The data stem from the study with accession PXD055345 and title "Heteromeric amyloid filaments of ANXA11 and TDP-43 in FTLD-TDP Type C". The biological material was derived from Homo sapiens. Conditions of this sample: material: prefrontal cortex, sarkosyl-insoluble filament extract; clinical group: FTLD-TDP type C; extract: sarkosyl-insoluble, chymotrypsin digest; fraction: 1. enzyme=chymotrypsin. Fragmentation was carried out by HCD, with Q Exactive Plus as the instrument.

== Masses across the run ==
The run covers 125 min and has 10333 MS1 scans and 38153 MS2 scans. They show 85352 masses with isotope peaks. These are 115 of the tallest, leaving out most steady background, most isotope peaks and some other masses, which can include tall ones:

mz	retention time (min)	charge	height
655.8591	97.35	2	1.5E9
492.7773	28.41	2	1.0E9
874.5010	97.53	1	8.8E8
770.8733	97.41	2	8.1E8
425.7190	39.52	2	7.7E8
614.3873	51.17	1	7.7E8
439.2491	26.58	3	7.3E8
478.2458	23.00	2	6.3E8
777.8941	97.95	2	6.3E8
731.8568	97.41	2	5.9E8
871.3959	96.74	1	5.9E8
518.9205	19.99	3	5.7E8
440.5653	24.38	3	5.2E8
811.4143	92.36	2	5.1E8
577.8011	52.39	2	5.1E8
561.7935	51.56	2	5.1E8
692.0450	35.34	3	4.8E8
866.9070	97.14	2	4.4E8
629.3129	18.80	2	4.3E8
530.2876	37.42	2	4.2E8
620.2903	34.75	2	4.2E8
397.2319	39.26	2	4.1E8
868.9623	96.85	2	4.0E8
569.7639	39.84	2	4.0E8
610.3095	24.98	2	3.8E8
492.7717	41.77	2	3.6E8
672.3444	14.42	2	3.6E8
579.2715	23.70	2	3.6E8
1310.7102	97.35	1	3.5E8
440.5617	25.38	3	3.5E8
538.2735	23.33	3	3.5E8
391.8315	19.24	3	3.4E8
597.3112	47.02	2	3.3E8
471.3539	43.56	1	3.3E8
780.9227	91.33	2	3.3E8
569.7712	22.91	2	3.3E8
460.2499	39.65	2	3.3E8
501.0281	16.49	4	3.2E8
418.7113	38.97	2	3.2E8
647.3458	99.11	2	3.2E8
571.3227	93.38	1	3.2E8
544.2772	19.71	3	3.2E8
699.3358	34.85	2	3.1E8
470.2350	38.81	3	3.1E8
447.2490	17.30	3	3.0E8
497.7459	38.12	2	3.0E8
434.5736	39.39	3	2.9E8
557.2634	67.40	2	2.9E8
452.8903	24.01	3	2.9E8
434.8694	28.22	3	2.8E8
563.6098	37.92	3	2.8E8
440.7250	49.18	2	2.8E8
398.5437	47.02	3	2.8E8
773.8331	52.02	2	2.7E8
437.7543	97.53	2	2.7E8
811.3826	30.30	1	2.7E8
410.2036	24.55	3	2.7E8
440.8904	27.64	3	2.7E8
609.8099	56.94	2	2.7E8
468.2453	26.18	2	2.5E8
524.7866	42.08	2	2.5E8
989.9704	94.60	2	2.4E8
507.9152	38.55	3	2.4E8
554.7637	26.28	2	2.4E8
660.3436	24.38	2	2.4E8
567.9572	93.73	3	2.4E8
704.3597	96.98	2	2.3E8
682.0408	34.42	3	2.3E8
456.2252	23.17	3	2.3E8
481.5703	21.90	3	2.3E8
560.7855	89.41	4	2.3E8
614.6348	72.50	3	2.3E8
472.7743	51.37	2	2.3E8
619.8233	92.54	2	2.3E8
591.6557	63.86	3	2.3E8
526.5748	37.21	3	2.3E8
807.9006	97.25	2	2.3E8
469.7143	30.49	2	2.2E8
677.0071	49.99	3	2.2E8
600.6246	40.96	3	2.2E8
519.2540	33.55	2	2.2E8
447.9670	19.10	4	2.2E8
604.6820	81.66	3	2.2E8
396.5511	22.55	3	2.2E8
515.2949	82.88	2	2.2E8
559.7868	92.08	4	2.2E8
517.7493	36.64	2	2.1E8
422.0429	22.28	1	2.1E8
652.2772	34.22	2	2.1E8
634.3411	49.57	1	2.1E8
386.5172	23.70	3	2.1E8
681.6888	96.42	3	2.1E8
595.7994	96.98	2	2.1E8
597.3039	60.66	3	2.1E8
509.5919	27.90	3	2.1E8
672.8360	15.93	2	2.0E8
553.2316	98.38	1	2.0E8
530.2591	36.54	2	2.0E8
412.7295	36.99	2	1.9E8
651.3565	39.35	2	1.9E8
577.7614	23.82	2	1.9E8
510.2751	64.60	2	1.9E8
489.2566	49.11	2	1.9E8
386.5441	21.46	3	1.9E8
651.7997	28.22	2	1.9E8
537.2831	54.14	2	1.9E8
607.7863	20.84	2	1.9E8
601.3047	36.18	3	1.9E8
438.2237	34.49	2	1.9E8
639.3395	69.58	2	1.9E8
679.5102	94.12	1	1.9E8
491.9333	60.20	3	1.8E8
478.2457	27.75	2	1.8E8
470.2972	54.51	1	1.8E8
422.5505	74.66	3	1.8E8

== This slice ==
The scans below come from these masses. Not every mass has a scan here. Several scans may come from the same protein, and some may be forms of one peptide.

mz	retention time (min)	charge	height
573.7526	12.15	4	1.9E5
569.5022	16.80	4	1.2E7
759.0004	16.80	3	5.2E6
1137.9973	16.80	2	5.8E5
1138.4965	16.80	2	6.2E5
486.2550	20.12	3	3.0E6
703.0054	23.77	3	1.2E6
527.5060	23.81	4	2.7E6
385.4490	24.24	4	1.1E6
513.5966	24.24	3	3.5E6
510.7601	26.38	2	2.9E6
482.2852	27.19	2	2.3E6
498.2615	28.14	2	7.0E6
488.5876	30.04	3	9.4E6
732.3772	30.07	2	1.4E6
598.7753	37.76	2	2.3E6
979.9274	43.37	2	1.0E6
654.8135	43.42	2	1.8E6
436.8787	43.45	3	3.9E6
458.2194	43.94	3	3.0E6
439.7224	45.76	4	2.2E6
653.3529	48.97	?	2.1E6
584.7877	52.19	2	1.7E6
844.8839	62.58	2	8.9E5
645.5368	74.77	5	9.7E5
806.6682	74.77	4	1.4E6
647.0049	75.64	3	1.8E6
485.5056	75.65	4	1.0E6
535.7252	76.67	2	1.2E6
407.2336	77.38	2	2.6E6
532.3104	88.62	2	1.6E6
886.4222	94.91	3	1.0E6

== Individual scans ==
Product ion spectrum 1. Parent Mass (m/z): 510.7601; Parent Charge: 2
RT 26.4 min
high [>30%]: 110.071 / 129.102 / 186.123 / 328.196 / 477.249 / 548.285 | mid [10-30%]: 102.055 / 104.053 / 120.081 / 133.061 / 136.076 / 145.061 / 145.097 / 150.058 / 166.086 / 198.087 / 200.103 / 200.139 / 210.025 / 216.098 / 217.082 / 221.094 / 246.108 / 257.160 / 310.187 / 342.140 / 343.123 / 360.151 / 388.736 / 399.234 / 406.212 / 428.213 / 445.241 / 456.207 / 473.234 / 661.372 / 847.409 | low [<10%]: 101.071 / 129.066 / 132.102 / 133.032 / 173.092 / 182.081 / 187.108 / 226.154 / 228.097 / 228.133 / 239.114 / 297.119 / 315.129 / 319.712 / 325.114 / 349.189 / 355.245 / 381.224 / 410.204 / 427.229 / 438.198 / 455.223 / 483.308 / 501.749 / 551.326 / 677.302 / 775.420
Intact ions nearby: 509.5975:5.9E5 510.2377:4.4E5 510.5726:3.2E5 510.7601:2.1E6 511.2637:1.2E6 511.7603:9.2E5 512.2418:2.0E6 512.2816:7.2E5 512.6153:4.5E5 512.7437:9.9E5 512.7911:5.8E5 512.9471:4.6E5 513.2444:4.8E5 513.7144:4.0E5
Annotation:
| m/z | ion |
|---|---|
| 104.053 | immonium M |
| 145.061 | b2 |
| 150.058 | y1 |
| 200.103 | internal AAG |
| 221.094 | y2 |
| 228.097 | b3-H2O |
| 246.108 | b3 |
| 257.160 | internal AGK |
| 328.196 | internal AAGK |
| 342.140 | b4-H2O |
| 343.123 | b4-NH3 |
| 349.189 | y3 |
| 360.151 | b4 |
| 406.212 | y4 |
| 427.229 | b10-H2O 2+ |
| 445.241 | a5 |
| 455.223 | b5-H2O |
| 456.207 | b5-NH3 |
| 473.234 | b5 |
| 477.249 | y5 |
| 548.285 | y6 |
| 661.372 | y7 |
| 775.420 | y8 |
Candidate sequences:
  SGTNIAAGKAM - 0.99

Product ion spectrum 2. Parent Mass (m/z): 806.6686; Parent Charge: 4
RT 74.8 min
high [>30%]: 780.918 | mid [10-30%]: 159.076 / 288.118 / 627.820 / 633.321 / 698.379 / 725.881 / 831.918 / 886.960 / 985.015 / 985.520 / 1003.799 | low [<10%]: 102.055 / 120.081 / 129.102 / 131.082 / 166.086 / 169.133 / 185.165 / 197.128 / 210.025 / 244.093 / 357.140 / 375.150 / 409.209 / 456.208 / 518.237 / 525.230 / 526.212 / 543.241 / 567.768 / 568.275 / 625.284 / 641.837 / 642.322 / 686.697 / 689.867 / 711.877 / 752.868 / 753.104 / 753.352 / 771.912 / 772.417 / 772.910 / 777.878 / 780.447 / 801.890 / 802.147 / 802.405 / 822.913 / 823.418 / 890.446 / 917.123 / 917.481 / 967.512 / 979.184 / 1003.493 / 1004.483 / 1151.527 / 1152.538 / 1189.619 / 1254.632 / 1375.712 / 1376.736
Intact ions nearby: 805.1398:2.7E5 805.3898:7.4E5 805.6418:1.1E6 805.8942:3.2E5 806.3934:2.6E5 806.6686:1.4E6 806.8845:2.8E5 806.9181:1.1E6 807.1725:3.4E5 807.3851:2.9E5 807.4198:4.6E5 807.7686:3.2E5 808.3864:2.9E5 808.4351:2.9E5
Annotation:
| m/z | ion |
|---|---|
| 102.055 | immonium E |
| 120.081 | immonium F |
| 131.082 | a2 |
| 159.076 | b2 |
| 166.086 | y1 |
| 169.133 | internal PV-CO |
| 197.128 | internal PV |
| 244.093 | internal QD |
| 288.118 | b3 |
| 357.140 | b4-H2O |
| 375.150 | b4 |
| 409.209 | internal DPVP |
| 456.208 | b5-H2O |
| 543.241 | b6-H2O |
| 627.820 | b12 2+ |
| 725.881 | b14 2+ |
| 771.912 | y13-H2O 2+ |
| 772.417 | y13-H2O 2+ iso1 |
| 780.447 | y6 |
| 780.918 | y13 2+ |
| 822.913 | b16-H2O 2+ |
| 823.418 | b16-H2O 2+ iso1 |
| 831.918 | b16 2+ |
| 886.960 | y15 2+ |
| 979.184 | y26 3+ |
| 985.015 | y17 2+ |
| 985.520 | y17 2+ iso1 |
| 1254.632 | b12 |
Candidate sequences:
  TGESVSVIKHTDPVPDPRAVNQDKKNMLF selected as M+1 - 0.90

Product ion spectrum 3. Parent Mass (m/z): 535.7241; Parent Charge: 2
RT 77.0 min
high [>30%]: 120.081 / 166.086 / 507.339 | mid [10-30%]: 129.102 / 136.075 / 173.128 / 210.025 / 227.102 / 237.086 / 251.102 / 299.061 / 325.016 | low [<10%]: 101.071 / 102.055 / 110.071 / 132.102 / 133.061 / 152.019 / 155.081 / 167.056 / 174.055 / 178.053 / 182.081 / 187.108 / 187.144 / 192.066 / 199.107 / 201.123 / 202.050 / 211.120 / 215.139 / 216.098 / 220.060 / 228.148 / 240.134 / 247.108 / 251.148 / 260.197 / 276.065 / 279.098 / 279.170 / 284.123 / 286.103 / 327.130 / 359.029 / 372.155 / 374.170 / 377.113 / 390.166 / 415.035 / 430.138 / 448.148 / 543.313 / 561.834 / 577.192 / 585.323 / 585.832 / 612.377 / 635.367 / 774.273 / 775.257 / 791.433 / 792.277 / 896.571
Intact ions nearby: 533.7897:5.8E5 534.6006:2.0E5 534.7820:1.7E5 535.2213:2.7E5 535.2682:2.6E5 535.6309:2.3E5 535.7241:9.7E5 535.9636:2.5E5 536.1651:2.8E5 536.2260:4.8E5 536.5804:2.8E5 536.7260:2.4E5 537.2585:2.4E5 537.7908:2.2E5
Annotation:
| m/z | ion |
|---|---|
| 102.055 | immonium E |
| 120.081 | immonium F |
| 166.086 | y1 |
| 276.065 | b2 |
| 279.170 | y2 |
| 377.113 | b3 |
| 430.138 | b4-H2O |
| 448.148 | b4 |
| 577.192 | b5 |
| 774.273 | b7-H2O |
| 775.257 | b7-NH3 |
| 792.277 | b7 |
Candidate sequences:
  DC[Carbamidomethyl]TAENTLF - 0.95

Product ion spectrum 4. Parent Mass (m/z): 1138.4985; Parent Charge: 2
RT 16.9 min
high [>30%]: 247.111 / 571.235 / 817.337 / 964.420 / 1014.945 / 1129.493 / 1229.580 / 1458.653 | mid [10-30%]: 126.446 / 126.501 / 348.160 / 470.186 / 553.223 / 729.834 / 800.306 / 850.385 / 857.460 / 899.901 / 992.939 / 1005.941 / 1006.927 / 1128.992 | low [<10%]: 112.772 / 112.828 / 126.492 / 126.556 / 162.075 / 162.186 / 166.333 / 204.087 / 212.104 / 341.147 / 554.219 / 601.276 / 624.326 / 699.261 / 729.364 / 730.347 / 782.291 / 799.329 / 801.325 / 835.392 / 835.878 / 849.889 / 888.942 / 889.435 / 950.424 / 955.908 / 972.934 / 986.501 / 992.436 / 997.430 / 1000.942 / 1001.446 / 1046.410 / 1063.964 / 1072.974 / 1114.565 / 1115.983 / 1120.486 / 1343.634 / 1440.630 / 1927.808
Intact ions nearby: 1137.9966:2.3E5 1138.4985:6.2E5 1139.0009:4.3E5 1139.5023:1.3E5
Annotation:
| m/z | ion |
|---|---|
| 212.104 | internal PN |
| 247.111 | y2 |
| 341.147 | internal PNE |
| 348.160 | y3 |
| 470.186 | internal PNEE |
| 571.235 | internal PNEET |
| 601.276 | b5 |
| 729.364 | b6 |
| 729.834 | b13 2+ |
| 799.329 | y7-H2O |
| 800.306 | y7-NH3 |
| 817.337 | y7 |
| 835.392 | b15 2+ |
| 857.460 | b7 |
| 899.901 | b16 2+ |
| 955.908 | b17-NH3 2+ |
| 964.420 | b17 2+ |
| 972.934 | y17 2+ |
| 986.501 | b8 |
| 1005.941 | b18-H2O 2+ |
| 1014.945 | b18 2+ |
| 1046.410 | y10 |
| 1114.565 | b9 |
| 1128.992 | p-H2O 2+ |
| 1129.493 | p-NH3 2+ |
| 1229.580 | b10 |
| 1343.634 | b12 |
| 1440.630 | b13-H2O |
| 1458.653 | b13 |
| 1927.808 | b17 |
Candidate sequences:
  SQDNRKKEQDGGDPNEETPM selected as M+1 - 0.99

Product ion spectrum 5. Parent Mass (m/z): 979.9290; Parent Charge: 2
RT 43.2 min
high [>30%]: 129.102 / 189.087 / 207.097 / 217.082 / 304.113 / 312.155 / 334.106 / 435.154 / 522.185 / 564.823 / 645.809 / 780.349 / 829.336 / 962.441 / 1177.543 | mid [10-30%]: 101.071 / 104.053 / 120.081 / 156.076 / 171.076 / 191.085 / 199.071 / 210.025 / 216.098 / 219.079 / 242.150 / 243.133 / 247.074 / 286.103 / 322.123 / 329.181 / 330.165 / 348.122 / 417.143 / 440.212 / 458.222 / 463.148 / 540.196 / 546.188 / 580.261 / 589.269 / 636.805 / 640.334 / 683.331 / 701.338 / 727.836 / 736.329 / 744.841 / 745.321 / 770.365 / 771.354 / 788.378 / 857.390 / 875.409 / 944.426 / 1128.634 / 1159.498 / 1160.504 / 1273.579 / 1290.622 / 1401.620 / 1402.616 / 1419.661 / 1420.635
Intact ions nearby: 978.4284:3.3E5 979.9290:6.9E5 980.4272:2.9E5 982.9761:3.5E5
Annotation:
| m/z | ion |
|---|---|
| 101.071 | immonium Q |
| 104.053 | immonium M |
| 189.087 | a2 |
| 191.085 | internal SM-CO |
| 199.071 | b2-H2O |
| 207.097 | y2 |
| 216.098 | internal TN |
| 217.082 | b2 |
| 219.079 | internal SM |
| 242.150 | internal IQ |
| 243.133 | internal LE |
| 247.074 | internal MD |
| 304.113 | y3-H2O |
| 312.155 | b3-H2O |
| 322.123 | y3 |
| 329.181 | internal SIQ |
| 330.165 | b3 |
| 334.106 | internal SMD |
| 348.122 | internal ESM |
| 435.154 | y4-H2O |
| 440.212 | b4-H2O |
| 458.222 | b4 |
| 463.148 | internal ESMD |
| 522.185 | y5-H2O |
| 540.196 | y5 |
| 580.261 | b11-H2O 2+ |
| 589.269 | b11 2+ |
| 636.805 | b12-H2O 2+ |
| 645.809 | b12 2+ |
| 683.331 | b6-H2O |
| 744.841 | b14-H2O 2+ |
| 770.365 | b7-H2O |
| 771.354 | b7-NH3 |
| 788.378 | b7 |
| 875.409 | b8 |
| 944.426 | b9-H2O |
| 962.441 | b9 |
| 1160.504 | b11-NH3 |
| 1273.579 | b12-NH3 |
| 1290.622 | b12 |
| 1419.661 | b13 |
Candidate sequences:
  ESIQKDSSSTNLESMDTS - 0.99

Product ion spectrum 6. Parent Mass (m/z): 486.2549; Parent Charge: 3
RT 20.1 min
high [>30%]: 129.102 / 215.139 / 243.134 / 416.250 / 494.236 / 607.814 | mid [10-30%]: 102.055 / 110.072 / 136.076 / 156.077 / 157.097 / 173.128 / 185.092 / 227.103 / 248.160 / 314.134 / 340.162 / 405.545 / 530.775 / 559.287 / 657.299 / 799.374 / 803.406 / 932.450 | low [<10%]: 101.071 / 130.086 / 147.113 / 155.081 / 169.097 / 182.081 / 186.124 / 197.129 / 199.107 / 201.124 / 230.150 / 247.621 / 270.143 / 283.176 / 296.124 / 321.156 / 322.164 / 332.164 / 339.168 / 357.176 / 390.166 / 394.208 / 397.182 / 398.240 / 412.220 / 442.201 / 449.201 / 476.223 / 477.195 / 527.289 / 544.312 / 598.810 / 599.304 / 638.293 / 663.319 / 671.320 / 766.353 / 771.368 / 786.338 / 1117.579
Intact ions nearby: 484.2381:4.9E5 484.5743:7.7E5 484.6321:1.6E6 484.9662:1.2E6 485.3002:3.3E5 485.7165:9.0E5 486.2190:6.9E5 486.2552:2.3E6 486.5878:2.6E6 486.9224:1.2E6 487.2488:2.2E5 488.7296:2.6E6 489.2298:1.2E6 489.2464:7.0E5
Annotation:
| m/z | ion |
|---|---|
| 101.071 | immonium Q |
| 102.055 | immonium E |
| 129.102 | y1-H2O |
| 130.086 | y1-NH3 |
| 147.113 | y1 |
| 155.081 | internal PG |
| 169.097 | internal PA |
| 186.124 | internal GK |
| 199.107 | internal EP-CO |
| 215.139 | a2 |
| 227.103 | internal EP |
| 230.150 | y2-H2O |
| 243.134 | b2 |
| 248.160 | y2 |
| 270.143 | internal PAT |
| 283.176 | internal PGK |
| 398.240 | y4-H2O |
| 405.545 | y11 3+ |
| 412.220 | internal EPGK |
| 416.250 | y4 |
| 530.775 | y9 2+ |
| 544.312 | y5 |
| 559.287 | y10 2+ |
| 598.810 | y11-H2O 2+ |
| 599.304 | y11-NH3 2+ |
| 607.814 | y11 2+ |
| 671.320 | internal PGKEC[Carbamidomethyl]V |
| 803.406 | y7 |
| 932.450 | y8 |
Candidate sequences:
  LEPGKEC[Carbamidomethyl]VQPATK - 0.99

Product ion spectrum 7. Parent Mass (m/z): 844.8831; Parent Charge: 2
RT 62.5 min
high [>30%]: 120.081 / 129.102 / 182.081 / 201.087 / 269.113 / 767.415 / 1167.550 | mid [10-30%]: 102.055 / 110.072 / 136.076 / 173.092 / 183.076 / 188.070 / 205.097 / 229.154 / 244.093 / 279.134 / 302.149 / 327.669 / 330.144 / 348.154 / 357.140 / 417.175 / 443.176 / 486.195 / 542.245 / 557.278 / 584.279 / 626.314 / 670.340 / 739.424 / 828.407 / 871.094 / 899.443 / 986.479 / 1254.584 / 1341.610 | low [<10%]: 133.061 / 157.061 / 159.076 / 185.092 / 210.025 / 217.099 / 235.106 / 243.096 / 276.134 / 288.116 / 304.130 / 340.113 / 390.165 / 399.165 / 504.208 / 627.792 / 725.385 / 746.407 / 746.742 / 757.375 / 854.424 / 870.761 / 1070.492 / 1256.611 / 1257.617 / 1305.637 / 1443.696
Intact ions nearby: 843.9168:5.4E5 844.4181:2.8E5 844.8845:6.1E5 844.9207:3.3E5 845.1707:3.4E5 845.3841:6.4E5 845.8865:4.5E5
Annotation:
| m/z | ion |
|---|---|
| 102.055 | a1 |
| 120.081 | immonium F |
| 136.076 | immonium Y |
| 159.076 | internal SA |
| 173.092 | a2 |
| 182.081 | y1 |
| 183.076 | b2-H2O |
| 185.092 | internal SP |
| 201.087 | b2 |
| 217.099 | internal FS-H2O |
| 235.106 | internal FS |
| 269.113 | y2 |
| 330.144 | b3-H2O |
| 348.154 | b3 |
| 417.175 | b4-H2O |
| 443.176 | internal PSEE |
| 504.208 | b5-H2O |
| 542.245 | internal PSEEV |
| 584.279 | y11 2+ |
| 626.314 | y6 |
| 627.792 | y12 2+ |
| 670.340 | internal PSEEVK |
| 725.385 | y7 |
| 854.424 | y8 |
| 1070.492 | y10 |
| 1167.550 | y11 |
| 1254.584 | y12 |
| 1341.610 | y13 |
Candidate sequences:
  EAFSSPSEEVKSAASY - 0.99

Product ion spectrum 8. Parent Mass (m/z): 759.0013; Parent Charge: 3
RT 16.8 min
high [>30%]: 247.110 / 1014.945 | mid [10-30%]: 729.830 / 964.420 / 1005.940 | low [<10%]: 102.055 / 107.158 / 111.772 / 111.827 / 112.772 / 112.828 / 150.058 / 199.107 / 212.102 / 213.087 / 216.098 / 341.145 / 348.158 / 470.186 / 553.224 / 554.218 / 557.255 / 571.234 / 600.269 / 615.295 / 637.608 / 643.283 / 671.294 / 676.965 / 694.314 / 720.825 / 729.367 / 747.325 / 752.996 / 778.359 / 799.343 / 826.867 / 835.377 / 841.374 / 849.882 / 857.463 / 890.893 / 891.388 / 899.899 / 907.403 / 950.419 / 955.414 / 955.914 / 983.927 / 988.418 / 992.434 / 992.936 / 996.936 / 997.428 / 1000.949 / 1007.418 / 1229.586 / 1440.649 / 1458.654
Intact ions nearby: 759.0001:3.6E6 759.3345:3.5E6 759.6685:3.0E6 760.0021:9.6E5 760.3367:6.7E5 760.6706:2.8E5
Annotation:
| m/z | ion |
|---|---|
| 102.055 | immonium E |
| 150.058 | y1 |
| 199.107 | internal TP |
| 212.102 | internal PN |
| 213.087 | internal DP |
| 216.098 | b2 |
| 247.110 | y2 |
| 341.145 | internal PNE |
| 348.158 | y3 |
| 470.186 | internal PNEE |
| 571.234 | internal PNEET |
| 615.295 | b10 2+ |
| 720.825 | b13-H2O 2+ |
| 729.367 | b6 |
| 729.830 | b13 2+ |
| 752.996 | p-H2O 3+ |
| 778.359 | b14 2+ |
| 826.867 | b15-NH3 2+ |
| 835.377 | b15 2+ |
| 857.463 | b7 |
| 890.893 | b16-H2O 2+ |
| 891.388 | b16-NH3 2+ |
| 899.899 | b16 2+ |
| 907.403 | y16-NH3 2+ |
| 955.414 | b17-H2O 2+ |
| 955.914 | b17-NH3 2+ |
| 964.420 | b17 2+ |
| 1005.940 | b18-H2O 2+ |
| 1014.945 | b18 2+ |
| 1229.586 | b10 |
| 1440.649 | b13-H2O |
| 1458.654 | b13 |
Candidate sequences:
  SQDNRKKEQDGGDPNEETPM - 0.99

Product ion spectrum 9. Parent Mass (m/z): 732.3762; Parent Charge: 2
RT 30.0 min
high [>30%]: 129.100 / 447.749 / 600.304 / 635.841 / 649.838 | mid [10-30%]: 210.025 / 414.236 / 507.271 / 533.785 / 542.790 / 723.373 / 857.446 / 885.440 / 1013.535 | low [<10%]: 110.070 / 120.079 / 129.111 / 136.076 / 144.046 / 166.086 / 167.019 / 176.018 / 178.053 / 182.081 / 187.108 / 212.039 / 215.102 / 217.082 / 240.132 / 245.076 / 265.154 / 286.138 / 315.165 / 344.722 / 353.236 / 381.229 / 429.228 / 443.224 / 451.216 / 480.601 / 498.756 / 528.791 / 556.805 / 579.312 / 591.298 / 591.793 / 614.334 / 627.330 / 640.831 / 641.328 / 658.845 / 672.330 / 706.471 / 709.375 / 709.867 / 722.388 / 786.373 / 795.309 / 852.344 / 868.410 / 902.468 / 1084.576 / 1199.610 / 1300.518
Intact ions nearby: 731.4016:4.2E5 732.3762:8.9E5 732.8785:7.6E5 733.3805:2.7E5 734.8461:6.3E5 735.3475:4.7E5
Annotation:
| m/z | ion |
|---|---|
| 120.079 | immonium F |
| 166.086 | y1 |
| 187.108 | internal DV-CO |
| 215.102 | internal DV |
| 240.132 | b2-H2O |
| 265.154 | y2 |
| 286.138 | internal ADV |
| 315.165 | internal KAD |
| 414.236 | internal VKAD |
| 443.224 | b7 2+ |
| 451.216 | y4 |
| 498.756 | b8-NH3 2+ |
| 507.271 | b8 2+ |
| 533.785 | b9-H2O 2+ |
| 542.790 | b9 2+ |
| 579.312 | y5 |
| 591.298 | b10-H2O 2+ |
| 591.793 | b10-NH3 2+ |
| 600.304 | b10 2+ |
| 640.831 | b11-H2O 2+ |
| 641.328 | b11-NH3 2+ |
| 649.838 | b11 2+ |
| 672.330 | b5 |
| 723.373 | p-H2O 2+ |
| 786.373 | b6 |
| 857.446 | a7 |
| 868.410 | b7-NH3 |
| 885.440 | b7 |
| 1013.535 | b8 |
| 1084.576 | b9 |
| 1199.610 | b10 |
Candidate sequences:
  KEREENVKADVF - 0.99

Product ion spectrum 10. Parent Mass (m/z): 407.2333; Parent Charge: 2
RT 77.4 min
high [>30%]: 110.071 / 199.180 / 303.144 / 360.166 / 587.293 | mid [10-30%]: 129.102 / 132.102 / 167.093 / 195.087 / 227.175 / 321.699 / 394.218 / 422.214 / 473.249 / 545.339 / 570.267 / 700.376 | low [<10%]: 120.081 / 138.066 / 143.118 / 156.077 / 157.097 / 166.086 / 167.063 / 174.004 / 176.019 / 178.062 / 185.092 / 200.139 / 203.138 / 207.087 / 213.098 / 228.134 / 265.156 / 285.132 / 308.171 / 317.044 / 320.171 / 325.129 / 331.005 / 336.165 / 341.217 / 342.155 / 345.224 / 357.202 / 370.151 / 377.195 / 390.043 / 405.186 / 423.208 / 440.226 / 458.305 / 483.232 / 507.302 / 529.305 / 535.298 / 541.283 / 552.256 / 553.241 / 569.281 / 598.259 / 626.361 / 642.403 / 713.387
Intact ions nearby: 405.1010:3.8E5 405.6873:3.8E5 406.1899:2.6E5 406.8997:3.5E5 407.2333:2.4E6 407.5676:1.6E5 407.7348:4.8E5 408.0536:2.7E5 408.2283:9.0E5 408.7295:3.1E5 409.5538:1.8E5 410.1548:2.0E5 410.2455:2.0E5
Annotation:
| m/z | ion |
|---|---|
| 110.071 | immonium H |
| 120.081 | immonium F |
| 166.086 | y1 |
| 167.093 | internal GH-CO |
| 195.087 | internal GH |
| 199.180 | a2 |
| 200.139 | internal IN-CO |
| 227.175 | b2 |
| 228.134 | internal IN |
| 285.132 | y2-H2O |
| 303.144 | y2 |
| 308.171 | internal IGH |
| 341.217 | b3 |
| 342.155 | y3-H2O |
| 360.166 | y3 |
| 422.214 | internal NIGH |
| 473.249 | y4 |
| 570.267 | y5-NH3 |
| 587.293 | y5 |
| 700.376 | y6 |
Candidate sequences:
  IINIGHF - 0.95
  LINIGHF - 0.05
Mass alone cannot separate the I and L versions.

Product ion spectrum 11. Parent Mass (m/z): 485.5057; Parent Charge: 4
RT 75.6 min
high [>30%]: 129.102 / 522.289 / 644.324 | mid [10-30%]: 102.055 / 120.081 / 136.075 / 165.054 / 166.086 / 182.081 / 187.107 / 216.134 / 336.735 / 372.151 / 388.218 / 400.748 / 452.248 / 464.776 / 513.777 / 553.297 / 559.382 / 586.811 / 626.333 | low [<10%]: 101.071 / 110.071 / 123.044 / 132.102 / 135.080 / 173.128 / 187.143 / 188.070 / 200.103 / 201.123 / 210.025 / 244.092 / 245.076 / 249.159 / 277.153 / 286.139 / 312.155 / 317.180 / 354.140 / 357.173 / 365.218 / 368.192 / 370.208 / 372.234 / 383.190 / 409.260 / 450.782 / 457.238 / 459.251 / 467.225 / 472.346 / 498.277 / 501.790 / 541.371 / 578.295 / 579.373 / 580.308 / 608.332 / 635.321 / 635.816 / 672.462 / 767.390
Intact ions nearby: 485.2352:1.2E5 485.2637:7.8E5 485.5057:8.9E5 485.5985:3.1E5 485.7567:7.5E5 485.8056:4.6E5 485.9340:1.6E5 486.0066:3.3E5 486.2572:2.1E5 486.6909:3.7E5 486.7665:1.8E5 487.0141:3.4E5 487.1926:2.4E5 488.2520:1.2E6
Annotation:
| m/z | ion |
|---|---|
| 101.071 | immonium Q |
| 102.055 | immonium E |
| 120.081 | immonium F |
| 166.086 | y1 |
| 173.128 | internal VT-CO |
| 201.123 | internal VT |
| 216.134 | internal SK |
| 244.092 | internal QD |
| 245.076 | internal DE |
| 277.153 | y5 2+ |
| 317.180 | internal TSK |
| 365.218 | y3 |
| 372.234 | b6 2+ |
| 388.218 | internal TSKA |
| 400.748 | b7 2+ |
| 452.248 | y4 |
| 464.776 | b8 2+ |
| 513.777 | b9-NH3 2+ |
| 522.289 | b9 2+ |
| 553.297 | y5 |
| 578.295 | b10-NH3 2+ |
| 579.373 | b5-NH3 |
| 586.811 | b10 2+ |
| 635.321 | b11-H2O 2+ |
| 635.816 | b11-NH3 2+ |
| 644.324 | b11 2+ |
| 767.390 | y7 |
Candidate sequences:
  RRIGIFGQDEDVTSKAF - 0.99

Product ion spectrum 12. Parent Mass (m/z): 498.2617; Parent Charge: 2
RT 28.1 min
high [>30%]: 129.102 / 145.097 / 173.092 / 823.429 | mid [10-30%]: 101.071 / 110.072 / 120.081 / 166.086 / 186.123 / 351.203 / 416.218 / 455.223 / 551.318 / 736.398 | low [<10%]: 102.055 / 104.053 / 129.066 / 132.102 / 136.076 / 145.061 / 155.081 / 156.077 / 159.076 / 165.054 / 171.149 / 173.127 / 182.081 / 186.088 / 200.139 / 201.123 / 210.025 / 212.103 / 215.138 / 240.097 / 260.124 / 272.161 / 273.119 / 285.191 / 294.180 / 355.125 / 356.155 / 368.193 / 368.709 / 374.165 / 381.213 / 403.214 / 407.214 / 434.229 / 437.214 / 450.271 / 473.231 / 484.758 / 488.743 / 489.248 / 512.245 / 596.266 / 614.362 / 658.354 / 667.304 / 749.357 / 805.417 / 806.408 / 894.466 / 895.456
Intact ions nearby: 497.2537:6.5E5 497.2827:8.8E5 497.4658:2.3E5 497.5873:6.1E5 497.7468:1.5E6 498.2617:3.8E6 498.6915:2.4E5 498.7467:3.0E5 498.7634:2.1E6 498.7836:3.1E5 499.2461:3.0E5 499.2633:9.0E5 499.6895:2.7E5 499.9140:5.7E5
Annotation:
| m/z | ion |
|---|---|
| 101.071 | immonium Q |
| 120.081 | immonium F |
| 145.061 | internal SG |
| 145.097 | a2 |
| 155.081 | b2-H2O |
| 159.076 | internal AS |
| 166.086 | y1 |
| 173.092 | b2 |
| 173.127 | internal TV-CO |
| 186.088 | internal GQ |
| 186.123 | internal GK |
| 201.123 | internal TV |
| 260.124 | b3 |
| 273.119 | internal SGQ |
| 285.191 | internal VGK |
| 294.180 | y2 |
| 351.203 | y3 |
| 374.165 | internal SGQT |
| 403.214 | y8-H2O 2+ |
| 450.271 | y4 |
| 551.318 | y5 |
| 736.398 | y7 |
| 805.417 | y8-H2O |
| 806.408 | y8-NH3 |
| 823.429 | y8 |
| 894.466 | y9 |
Candidate sequences:
  TASGQTVGKF - 0.99

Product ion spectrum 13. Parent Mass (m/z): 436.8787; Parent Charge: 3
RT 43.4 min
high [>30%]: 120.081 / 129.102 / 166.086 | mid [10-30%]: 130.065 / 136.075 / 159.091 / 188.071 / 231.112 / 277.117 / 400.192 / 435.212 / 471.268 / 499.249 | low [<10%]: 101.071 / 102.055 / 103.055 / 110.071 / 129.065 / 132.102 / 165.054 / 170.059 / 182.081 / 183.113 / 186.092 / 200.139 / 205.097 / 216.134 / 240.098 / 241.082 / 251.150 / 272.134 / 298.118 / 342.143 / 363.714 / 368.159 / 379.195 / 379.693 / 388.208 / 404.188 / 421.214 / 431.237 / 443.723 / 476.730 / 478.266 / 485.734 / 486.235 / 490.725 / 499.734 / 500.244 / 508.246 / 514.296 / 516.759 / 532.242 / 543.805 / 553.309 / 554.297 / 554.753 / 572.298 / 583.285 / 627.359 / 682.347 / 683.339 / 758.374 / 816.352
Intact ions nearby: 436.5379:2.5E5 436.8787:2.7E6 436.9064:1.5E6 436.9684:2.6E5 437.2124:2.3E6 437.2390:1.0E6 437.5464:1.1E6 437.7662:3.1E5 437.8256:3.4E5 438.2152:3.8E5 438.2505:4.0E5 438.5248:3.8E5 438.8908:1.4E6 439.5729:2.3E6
Annotation:
| m/z | ion |
|---|---|
| 101.071 | immonium Q |
| 102.055 | immonium E |
| 120.081 | immonium F |
| 159.091 | immonium W |
| 166.086 | y1 |
| 183.113 | b2-NH3 |
| 200.139 | b2 |
| 277.117 | y2-NH3 |
| 379.693 | b6 2+ |
| 435.212 | b7-NH3 2+ |
| 443.723 | b7 2+ |
| 499.734 | b8-NH3 2+ |
| 508.246 | b8 2+ |
| 554.297 | b5-H2O |
| 572.298 | b5 |
| 758.374 | b6 |
Candidate sequences:
  AKDKEWQEQF - 0.99

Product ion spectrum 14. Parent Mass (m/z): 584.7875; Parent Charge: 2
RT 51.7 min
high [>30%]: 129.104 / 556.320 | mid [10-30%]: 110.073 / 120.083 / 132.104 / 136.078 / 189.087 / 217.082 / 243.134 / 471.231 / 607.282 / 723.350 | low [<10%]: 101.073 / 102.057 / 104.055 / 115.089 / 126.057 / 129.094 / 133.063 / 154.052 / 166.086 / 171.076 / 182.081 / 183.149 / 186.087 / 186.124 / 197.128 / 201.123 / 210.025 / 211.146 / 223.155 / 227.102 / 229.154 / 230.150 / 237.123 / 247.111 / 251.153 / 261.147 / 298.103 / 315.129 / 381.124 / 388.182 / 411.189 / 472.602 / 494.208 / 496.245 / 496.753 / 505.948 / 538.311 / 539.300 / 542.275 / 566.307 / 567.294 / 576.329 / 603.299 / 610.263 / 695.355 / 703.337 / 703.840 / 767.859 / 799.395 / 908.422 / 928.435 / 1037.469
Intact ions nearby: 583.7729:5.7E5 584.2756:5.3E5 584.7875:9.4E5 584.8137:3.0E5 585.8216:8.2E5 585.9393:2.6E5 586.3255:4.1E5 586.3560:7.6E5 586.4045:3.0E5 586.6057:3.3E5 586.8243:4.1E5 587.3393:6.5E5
Annotation:
| m/z | ion |
|---|---|
| 132.104 | y1 |
| 136.078 | immonium Y |
| 230.150 | b2 |
| 243.134 | y2-H2O |
| 261.147 | y2 |
| 542.275 | y5-NH3 |
| 610.263 | b5 |
| 695.355 | a6 |
| 723.350 | b6 |
| 908.422 | b8 |
| 1037.469 | b9 |
Candidate sequences:
  TKGC[Carbamidomethyl]YIGQEL - 0.85

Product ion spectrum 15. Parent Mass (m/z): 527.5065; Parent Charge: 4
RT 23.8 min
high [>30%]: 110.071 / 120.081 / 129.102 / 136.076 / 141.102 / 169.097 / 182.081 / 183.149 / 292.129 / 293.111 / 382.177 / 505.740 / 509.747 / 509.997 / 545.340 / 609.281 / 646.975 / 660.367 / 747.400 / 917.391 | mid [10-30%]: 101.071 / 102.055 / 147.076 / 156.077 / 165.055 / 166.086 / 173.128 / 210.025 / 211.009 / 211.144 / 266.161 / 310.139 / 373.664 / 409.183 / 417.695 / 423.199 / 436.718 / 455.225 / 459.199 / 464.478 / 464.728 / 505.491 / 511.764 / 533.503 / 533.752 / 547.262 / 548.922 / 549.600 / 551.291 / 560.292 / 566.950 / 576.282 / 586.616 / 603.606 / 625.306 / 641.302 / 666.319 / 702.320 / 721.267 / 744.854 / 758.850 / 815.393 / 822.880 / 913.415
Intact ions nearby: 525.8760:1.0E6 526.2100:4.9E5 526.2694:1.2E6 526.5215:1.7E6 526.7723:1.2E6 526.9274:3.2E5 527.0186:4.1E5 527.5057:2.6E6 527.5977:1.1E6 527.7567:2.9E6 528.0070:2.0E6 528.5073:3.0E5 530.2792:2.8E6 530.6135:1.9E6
Annotation:
| m/z | ion |
|---|---|
| 101.071 | immonium Q |
| 102.055 | immonium E |
| 110.071 | immonium H |
| 136.076 | immonium Y |
| 141.102 | a2 |
| 169.097 | b2 |
| 182.081 | y1 |
| 292.129 | y2-H2O |
| 293.111 | y2-NH3 |
| 310.139 | y2 |
| 423.199 | internal GEVH |
| 459.199 | y7 2+ |
| 509.747 | y17 4+ |
| 509.997 | y17 4+ iso1 |
| 547.262 | y13 3+ |
| 609.281 | y15 3+ |
| 646.975 | y16 3+ |
| 702.320 | y11 2+ |
| 721.267 | y5 |
| 913.415 | y15 2+ |
| 917.391 | y7 |
Candidate sequences:
  APIGEVHKDDKPVNC[Carbamidomethyl]HQY - 0.90

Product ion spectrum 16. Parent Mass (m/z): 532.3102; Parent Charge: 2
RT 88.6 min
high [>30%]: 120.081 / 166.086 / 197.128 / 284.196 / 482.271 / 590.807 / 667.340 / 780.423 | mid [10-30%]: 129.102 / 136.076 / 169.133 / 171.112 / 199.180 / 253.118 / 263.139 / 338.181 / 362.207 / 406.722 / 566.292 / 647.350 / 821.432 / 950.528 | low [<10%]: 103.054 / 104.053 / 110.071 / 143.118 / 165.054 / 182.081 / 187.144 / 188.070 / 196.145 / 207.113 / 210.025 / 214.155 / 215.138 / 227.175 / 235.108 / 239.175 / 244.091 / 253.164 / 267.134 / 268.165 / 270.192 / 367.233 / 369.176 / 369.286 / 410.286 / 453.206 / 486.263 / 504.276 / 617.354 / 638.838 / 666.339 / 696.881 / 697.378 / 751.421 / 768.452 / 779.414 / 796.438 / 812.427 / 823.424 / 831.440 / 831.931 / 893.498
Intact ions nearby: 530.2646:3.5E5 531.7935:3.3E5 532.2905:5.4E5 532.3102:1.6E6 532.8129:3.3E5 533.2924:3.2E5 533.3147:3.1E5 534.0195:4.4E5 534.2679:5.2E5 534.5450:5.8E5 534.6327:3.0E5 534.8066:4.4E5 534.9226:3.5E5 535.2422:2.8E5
Annotation:
| m/z | ion |
|---|---|
| 136.076 | immonium Y |
| 143.118 | a2 |
| 171.112 | b2 |
| 182.081 | y1 |
| 284.196 | b3 |
| 338.181 | y2 |
| 453.206 | y3 |
| 486.263 | internal TIDR |
| 566.292 | y4 |
| 667.340 | y5 |
| 780.423 | y6 |
| 950.528 | y8 |
Candidate sequences:
  LGLITIDRY - 0.99

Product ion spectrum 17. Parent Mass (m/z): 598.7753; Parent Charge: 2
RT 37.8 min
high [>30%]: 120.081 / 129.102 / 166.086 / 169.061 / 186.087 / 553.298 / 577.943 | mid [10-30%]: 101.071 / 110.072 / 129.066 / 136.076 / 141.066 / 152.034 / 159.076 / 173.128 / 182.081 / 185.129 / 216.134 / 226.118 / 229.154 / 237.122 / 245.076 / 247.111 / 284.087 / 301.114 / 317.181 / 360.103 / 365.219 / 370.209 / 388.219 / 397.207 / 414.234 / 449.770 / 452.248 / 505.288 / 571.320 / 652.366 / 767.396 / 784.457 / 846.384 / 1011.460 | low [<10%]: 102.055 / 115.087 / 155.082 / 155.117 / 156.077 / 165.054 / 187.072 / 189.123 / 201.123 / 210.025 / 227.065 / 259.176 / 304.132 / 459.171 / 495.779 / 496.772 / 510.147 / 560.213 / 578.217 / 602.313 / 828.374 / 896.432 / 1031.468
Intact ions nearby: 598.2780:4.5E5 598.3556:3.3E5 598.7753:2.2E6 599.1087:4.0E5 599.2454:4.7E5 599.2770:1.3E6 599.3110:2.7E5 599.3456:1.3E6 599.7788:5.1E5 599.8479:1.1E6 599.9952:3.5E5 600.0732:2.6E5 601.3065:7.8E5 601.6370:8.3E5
Against scan 11, this peptide measures about 742.46 Da lighter. The peaks in common include scan 11's y1, y3, y4, y5 and y7.
Annotation:
| m/z | ion |
|---|---|
| 101.071 | immonium Q |
| 102.055 | immonium E |
| 120.081 | immonium F |
| 166.086 | y1 |
| 169.061 | b2-NH3 |
| 186.087 | b2 |
| 237.122 | y2 |
| 284.087 | b3-NH3 |
| 301.114 | b3 |
| 317.181 | internal TSK |
| 360.103 | internal DED |
| 365.219 | y3 |
| 388.219 | internal TSKA |
| 452.248 | y4 |
| 459.171 | internal DEDV |
| 553.298 | y5 |
| 652.366 | y6 |
| 767.396 | y7 |
| 896.432 | y8 |
| 1011.460 | y9 |
| 1031.468 | b10 |
Candidate sequences:
  GQDEDVTSKAF - 0.99

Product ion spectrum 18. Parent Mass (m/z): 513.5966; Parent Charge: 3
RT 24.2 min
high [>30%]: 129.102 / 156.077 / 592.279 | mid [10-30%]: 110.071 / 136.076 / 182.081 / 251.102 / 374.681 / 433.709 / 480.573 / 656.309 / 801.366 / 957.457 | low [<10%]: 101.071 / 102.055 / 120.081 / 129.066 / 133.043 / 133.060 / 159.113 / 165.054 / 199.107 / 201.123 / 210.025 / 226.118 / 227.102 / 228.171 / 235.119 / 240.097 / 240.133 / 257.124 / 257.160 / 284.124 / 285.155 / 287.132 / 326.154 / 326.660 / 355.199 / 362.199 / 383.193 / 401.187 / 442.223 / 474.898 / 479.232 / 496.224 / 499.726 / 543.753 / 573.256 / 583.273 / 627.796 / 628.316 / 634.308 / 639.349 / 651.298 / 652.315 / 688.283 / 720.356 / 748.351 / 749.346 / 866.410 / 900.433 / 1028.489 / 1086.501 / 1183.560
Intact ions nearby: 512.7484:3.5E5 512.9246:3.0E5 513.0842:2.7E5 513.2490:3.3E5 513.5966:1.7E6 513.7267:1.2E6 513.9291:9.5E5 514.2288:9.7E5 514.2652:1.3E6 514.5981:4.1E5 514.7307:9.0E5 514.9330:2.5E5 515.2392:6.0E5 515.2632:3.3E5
Annotation:
| m/z | ion |
|---|---|
| 102.055 | immonium E |
| 110.071 | immonium H |
| 129.066 | y2 2+ |
| 133.043 | immonium C(cam) |
| 156.077 | y1 |
| 199.107 | internal PE-CO |
| 226.118 | internal GAP |
| 227.102 | internal PE |
| 228.171 | b2 |
| 257.124 | y2 |
| 257.160 | internal KGA |
| 284.124 | internal PEG |
| 287.132 | y4 2+ |
| 383.193 | internal PEGV |
| 401.187 | y6 2+ |
| 479.232 | y8 2+ |
| 480.573 | y13 3+ |
| 543.753 | y9 2+ |
| 573.256 | y4 |
| 583.273 | y10-H2O 2+ |
| 592.279 | y10 2+ |
| 627.796 | y11 2+ |
| 639.349 | b7 |
| 656.309 | y12 2+ |
| 688.283 | y5 |
| 720.356 | y13 2+ |
| 801.366 | y6 |
| 900.433 | y7 |
| 957.457 | y8 |
| 1086.501 | y9 |
| 1183.560 | y10 |
Candidate sequences:
  VKGAPEGVIDRC[Carbamidomethyl]TH - 0.99

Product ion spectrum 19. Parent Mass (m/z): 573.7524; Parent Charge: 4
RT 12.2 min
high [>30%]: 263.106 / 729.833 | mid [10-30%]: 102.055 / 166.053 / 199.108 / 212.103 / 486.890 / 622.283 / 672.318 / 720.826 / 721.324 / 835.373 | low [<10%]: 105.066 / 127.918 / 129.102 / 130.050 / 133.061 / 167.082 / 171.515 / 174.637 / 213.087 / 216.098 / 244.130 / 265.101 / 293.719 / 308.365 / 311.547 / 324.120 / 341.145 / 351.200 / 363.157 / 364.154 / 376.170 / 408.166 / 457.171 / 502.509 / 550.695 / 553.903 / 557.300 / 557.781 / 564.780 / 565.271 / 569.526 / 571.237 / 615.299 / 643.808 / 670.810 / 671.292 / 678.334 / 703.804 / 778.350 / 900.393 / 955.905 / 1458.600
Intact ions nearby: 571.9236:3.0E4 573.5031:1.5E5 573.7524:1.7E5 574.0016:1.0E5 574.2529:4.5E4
Annotation:
| m/z | ion |
|---|---|
| 102.055 | immonium E |
| 166.053 | y1 |
| 199.108 | y2-CH4SO |
| 212.103 | internal PN |
| 213.087 | internal DP |
| 216.098 | b2 |
| 263.106 | y2 |
| 341.145 | internal PNE |
| 364.154 | y3 |
| 486.890 | b13 3+ |
| 557.781 | b9 2+ |
| 571.237 | internal PNEET |
| 615.299 | b10 2+ |
| 643.808 | b11 2+ |
| 672.318 | b12 2+ |
| 720.826 | b13-H2O 2+ |
| 721.324 | b13-NH3 2+ |
| 729.833 | b13 2+ |
| 835.373 | b15 2+ |
| 955.905 | b17-NH3 2+ |
Candidate sequences:
  SQDNRKKEQDGGDPNEETPM[Oxidation] selected as M+1 - 0.98

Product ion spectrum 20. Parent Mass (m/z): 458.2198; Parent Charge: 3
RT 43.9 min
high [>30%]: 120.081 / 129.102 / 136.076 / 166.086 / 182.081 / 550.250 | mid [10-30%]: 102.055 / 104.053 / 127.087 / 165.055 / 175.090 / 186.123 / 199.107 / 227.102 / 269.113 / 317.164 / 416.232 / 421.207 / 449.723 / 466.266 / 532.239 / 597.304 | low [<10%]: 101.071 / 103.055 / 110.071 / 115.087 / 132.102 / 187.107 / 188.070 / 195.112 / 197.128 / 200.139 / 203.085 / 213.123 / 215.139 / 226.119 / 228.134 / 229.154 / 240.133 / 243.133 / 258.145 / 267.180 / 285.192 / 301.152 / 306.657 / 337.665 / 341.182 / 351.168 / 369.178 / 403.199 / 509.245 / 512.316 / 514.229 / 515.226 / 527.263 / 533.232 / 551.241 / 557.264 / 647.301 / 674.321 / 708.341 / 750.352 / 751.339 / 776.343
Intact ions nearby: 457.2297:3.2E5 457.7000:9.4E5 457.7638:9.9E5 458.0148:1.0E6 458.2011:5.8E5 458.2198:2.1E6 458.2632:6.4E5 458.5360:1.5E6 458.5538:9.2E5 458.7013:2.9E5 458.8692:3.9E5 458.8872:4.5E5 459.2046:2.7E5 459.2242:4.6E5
Annotation:
| m/z | ion |
|---|---|
| 102.055 | immonium E |
| 104.053 | immonium M |
| 136.076 | immonium Y |
| 182.081 | y1 |
| 240.133 | b2-H2O |
| 258.145 | b2 |
| 285.192 | internal GKV |
| 317.164 | internal MGK |
| 403.199 | b3-H2O |
| 416.232 | internal MGKV |
| 421.207 | b3 |
| 466.266 | y4 |
| 532.239 | b4-H2O |
| 550.250 | b4 |
| 597.304 | y5 |
| 647.301 | b5 |
| 708.341 | y6-H2O |
| 776.343 | b6 |
Candidate sequences:
  KEYEPEMGKVY - 0.99

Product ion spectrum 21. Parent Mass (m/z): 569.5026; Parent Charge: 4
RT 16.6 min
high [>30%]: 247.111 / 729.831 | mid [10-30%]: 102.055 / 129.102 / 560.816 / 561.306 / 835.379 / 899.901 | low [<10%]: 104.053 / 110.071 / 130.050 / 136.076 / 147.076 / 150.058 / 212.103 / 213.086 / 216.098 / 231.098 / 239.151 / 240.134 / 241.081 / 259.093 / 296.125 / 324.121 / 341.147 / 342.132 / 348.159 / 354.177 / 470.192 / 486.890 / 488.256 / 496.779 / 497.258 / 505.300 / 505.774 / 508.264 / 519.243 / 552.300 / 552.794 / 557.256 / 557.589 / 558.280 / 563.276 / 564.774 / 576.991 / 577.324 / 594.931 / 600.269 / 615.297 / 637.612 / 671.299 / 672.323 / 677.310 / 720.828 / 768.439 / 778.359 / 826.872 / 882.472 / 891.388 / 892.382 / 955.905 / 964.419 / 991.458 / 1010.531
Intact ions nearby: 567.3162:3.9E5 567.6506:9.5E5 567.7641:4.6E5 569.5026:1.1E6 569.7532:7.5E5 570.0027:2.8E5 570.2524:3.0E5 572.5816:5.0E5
Same neutral mass as scan 8, at another charge and at about the same time. Shared peaks include that scan's b13 2+, b14 2+, b15 2+, b16 2+, b17 2+, y1, y2 and y3.
Annotation:
| m/z | ion |
|---|---|
| 102.055 | immonium E |
| 104.053 | immonium M |
| 150.058 | y1 |
| 212.103 | internal PN |
| 213.086 | internal DP |
| 216.098 | b2 |
| 231.098 | internal ET |
| 241.081 | internal EE-H2O |
| 247.111 | y2 |
| 259.093 | internal EE |
| 341.147 | internal PNE |
| 348.159 | y3 |
| 470.192 | internal PNEE |
| 486.890 | b13 3+ |
| 519.243 | b14 3+ |
| 557.256 | b15 3+ |
| 557.589 | b15 3+ iso1 |
| 600.269 | b16 3+ |
| 615.297 | b10 2+ |
| 672.323 | b12 2+ |
| 720.828 | b13-H2O 2+ |
| 729.831 | b13 2+ |
| 778.359 | b14 2+ |
| 826.872 | b15-NH3 2+ |
| 835.379 | b15 2+ |
| 891.388 | b16-NH3 2+ |
| 899.901 | b16 2+ |
| 955.905 | b17-NH3 2+ |
| 964.419 | b17 2+ |
Candidate sequences:
  SQDNRKKEQDGGDPNEETPM - 0.99

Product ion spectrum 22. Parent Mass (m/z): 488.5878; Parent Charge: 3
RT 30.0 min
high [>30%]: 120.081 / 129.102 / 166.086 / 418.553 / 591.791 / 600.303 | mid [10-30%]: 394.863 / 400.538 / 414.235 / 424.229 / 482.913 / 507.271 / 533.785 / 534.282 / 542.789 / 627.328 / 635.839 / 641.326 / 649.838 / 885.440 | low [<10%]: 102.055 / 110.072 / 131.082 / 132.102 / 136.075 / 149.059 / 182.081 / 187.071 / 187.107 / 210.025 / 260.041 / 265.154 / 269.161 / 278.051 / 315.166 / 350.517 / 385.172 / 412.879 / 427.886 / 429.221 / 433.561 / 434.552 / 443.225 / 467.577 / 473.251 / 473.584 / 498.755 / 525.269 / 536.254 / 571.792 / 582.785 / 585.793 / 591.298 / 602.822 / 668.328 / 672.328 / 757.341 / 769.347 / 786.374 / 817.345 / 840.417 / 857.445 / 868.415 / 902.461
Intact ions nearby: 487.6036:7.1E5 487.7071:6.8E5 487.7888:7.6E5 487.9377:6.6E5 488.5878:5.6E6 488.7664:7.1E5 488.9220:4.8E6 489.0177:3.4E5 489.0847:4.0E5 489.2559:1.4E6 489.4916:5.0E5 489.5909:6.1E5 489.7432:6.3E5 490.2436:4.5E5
The same neutral mass as scan 9, at another charge and at about the same time. The peaks in common include that scan's b7, b7 2+, b8 2+, b9 2+, b10 2+, b11 2+, y1 and y2.
Annotation:
| m/z | ion |
|---|---|
| 102.055 | immonium E |
| 120.081 | immonium F |
| 166.086 | y1 |
| 187.071 | internal AD |
| 265.154 | y2 |
| 315.166 | internal KAD |
| 385.172 | b6-NH3 2+ |
| 414.235 | internal VKAD |
| 443.225 | b7 2+ |
| 482.913 | p-NH3 3+ |
| 498.755 | b8-NH3 2+ |
| 507.271 | b8 2+ |
| 533.785 | b9-H2O 2+ |
| 534.282 | b9-NH3 2+ |
| 542.789 | b9 2+ |
| 591.298 | b10-H2O 2+ |
| 591.791 | b10-NH3 2+ |
| 600.303 | b10 2+ |
| 641.326 | b11-NH3 2+ |
| 649.838 | b11 2+ |
| 668.328 | y11 2+ |
| 672.328 | b5 |
| 769.347 | b6-NH3 |
| 786.374 | b6 |
| 857.445 | a7 |
| 868.415 | b7-NH3 |
| 885.440 | b7 |
Candidate sequences:
  KEREENVKADVF - 0.99

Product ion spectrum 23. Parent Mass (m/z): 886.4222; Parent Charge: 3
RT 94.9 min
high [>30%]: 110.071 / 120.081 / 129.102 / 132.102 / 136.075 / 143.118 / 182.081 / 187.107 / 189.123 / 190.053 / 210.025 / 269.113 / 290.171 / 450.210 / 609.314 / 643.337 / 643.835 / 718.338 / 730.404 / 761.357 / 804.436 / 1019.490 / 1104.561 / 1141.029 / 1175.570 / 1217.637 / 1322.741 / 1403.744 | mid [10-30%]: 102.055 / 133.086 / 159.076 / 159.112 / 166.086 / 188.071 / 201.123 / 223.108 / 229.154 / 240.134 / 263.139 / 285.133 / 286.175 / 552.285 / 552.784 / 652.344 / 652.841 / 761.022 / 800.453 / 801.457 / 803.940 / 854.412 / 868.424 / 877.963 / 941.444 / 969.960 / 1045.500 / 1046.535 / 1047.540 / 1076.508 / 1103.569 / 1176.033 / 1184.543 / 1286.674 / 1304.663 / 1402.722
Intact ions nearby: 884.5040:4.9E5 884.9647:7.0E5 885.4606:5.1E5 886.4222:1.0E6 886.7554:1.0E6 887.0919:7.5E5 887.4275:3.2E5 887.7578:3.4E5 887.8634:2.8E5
Annotation:
| m/z | ion |
|---|---|
| 102.055 | immonium E |
| 110.071 | immonium H |
| 120.081 | immonium F |
| 132.102 | y1 |
| 189.123 | y2 |
| 190.053 | b1 |
| 290.171 | y3 |
| 941.444 | b16 2+ |
| 969.960 | b17 2+ |
| 1019.490 | b18 2+ |
| 1076.508 | b19 2+ |
| 1141.029 | b20 2+ |
| 1176.033 | b21-NH3 2+ |
| 1184.543 | b21 2+ |
Candidate sequences:
  [Acetyl]-M[Oxidation]ENAHTKTVEEVLGHFGVNESTGL - 0.85

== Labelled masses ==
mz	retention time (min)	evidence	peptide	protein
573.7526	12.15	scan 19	SQDNRKKEQDGGDPNEETPM[Oxidation] selected as M+1	P2RY12
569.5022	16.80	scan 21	SQDNRKKEQDGGDPNEETPM	P2RY12
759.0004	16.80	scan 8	SQDNRKKEQDGGDPNEETPM	P2RY12
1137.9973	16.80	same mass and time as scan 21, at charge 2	SQDNRKKEQDGGDPNEETPM	P2RY12
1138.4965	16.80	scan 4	SQDNRKKEQDGGDPNEETPM selected as M+1	P2RY12
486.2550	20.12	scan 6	LEPGKEC[Carbamidomethyl]VQPATK	ATP2A2
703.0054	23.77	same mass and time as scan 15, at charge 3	APIGEVHKDDKPVNC[Carbamidomethyl]HQY	ATP2A2
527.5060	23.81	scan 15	APIGEVHKDDKPVNC[Carbamidomethyl]HQY	ATP2A2
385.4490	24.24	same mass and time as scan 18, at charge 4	VKGAPEGVIDRC[Carbamidomethyl]TH	ATP2A2
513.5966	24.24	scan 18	VKGAPEGVIDRC[Carbamidomethyl]TH	ATP2A2
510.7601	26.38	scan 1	SGTNIAAGKAM	ATP2A2
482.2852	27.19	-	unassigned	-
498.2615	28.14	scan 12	TASGQTVGKF	IBA57
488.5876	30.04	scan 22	KEREENVKADVF	CAND1 (or a close relative)
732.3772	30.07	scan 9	KEREENVKADVF	CAND1 (or a close relative)
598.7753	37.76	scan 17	GQDEDVTSKAF	ATP2A2
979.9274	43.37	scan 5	ESIQKDSSSTNLESMDTS	CAND1
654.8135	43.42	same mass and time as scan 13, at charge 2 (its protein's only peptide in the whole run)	AKDKEWQEQF	NIPSNAP3A (rests on one peptide)
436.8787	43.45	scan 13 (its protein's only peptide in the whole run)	AKDKEWQEQF	NIPSNAP3A (rests on one peptide)
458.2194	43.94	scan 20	KEYEPEMGKVY	ATP2A2 (or a close relative)
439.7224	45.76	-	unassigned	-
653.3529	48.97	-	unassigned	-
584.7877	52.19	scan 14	TKGC[Carbamidomethyl]YIGQEL	IBA57
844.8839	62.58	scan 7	EAFSSPSEEVKSAASY	CAND1
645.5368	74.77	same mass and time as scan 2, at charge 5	TGESVSVIKHTDPVPDPRAVNQDKKNMLF selected as M+1	ATP2A2
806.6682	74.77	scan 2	TGESVSVIKHTDPVPDPRAVNQDKKNMLF selected as M+1	ATP2A2
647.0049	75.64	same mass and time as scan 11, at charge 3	RRIGIFGQDEDVTSKAF	ATP2A2
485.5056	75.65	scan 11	RRIGIFGQDEDVTSKAF	ATP2A2
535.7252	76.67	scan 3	DC[Carbamidomethyl]TAENTLF	P2RY12
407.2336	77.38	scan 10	IINIGHF	ATP2A2 (or a close relative)
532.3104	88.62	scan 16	LGLITIDRY	P2RY12
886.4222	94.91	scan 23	[Acetyl]-M[Oxidation]ENAHTKTVEEVLGHFGVNESTGL	ATP2A2

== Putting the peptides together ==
- Scans 1, 2, 6, 10, 11, 15, 17, 18, 20 and 23: 10 peptides of Sarcoplasmic/endoplasmic reticulum calcium ATPase 2 (ATP2A2, P16615). These scans cover residues 1-24, 120-130, 181-220, 273-279, 390-407, 513-526, 636-652 and 991-1003 of its 1042 residues. 2 of the peptides could also come from a close relative.
- Scans 3, 4, 8, 16, 19 and 21: 3 peptides of P2Y purinoceptor 12 (P2RY12, Q9H244). These scans cover residues 115-123, 269-277 and 323-342 of its 342 residues.
- Scans 5, 7, 9 and 22: 3 peptides of Cullin-associated NEDD8-dissociated protein 1 (CAND1, Q86VP6). These scans cover residues 384-395, 863-878 and 1213-1230 of its 1230 residues. 1 of the peptides could also come from a close relative.
- Scans 12 and 14: 2 peptides of Iron-sulfur cluster assembly factor IBA57, mitochondrial (IBA57, Q5T440). These scans cover residues 256-265 and 301-310 of its 356 residues.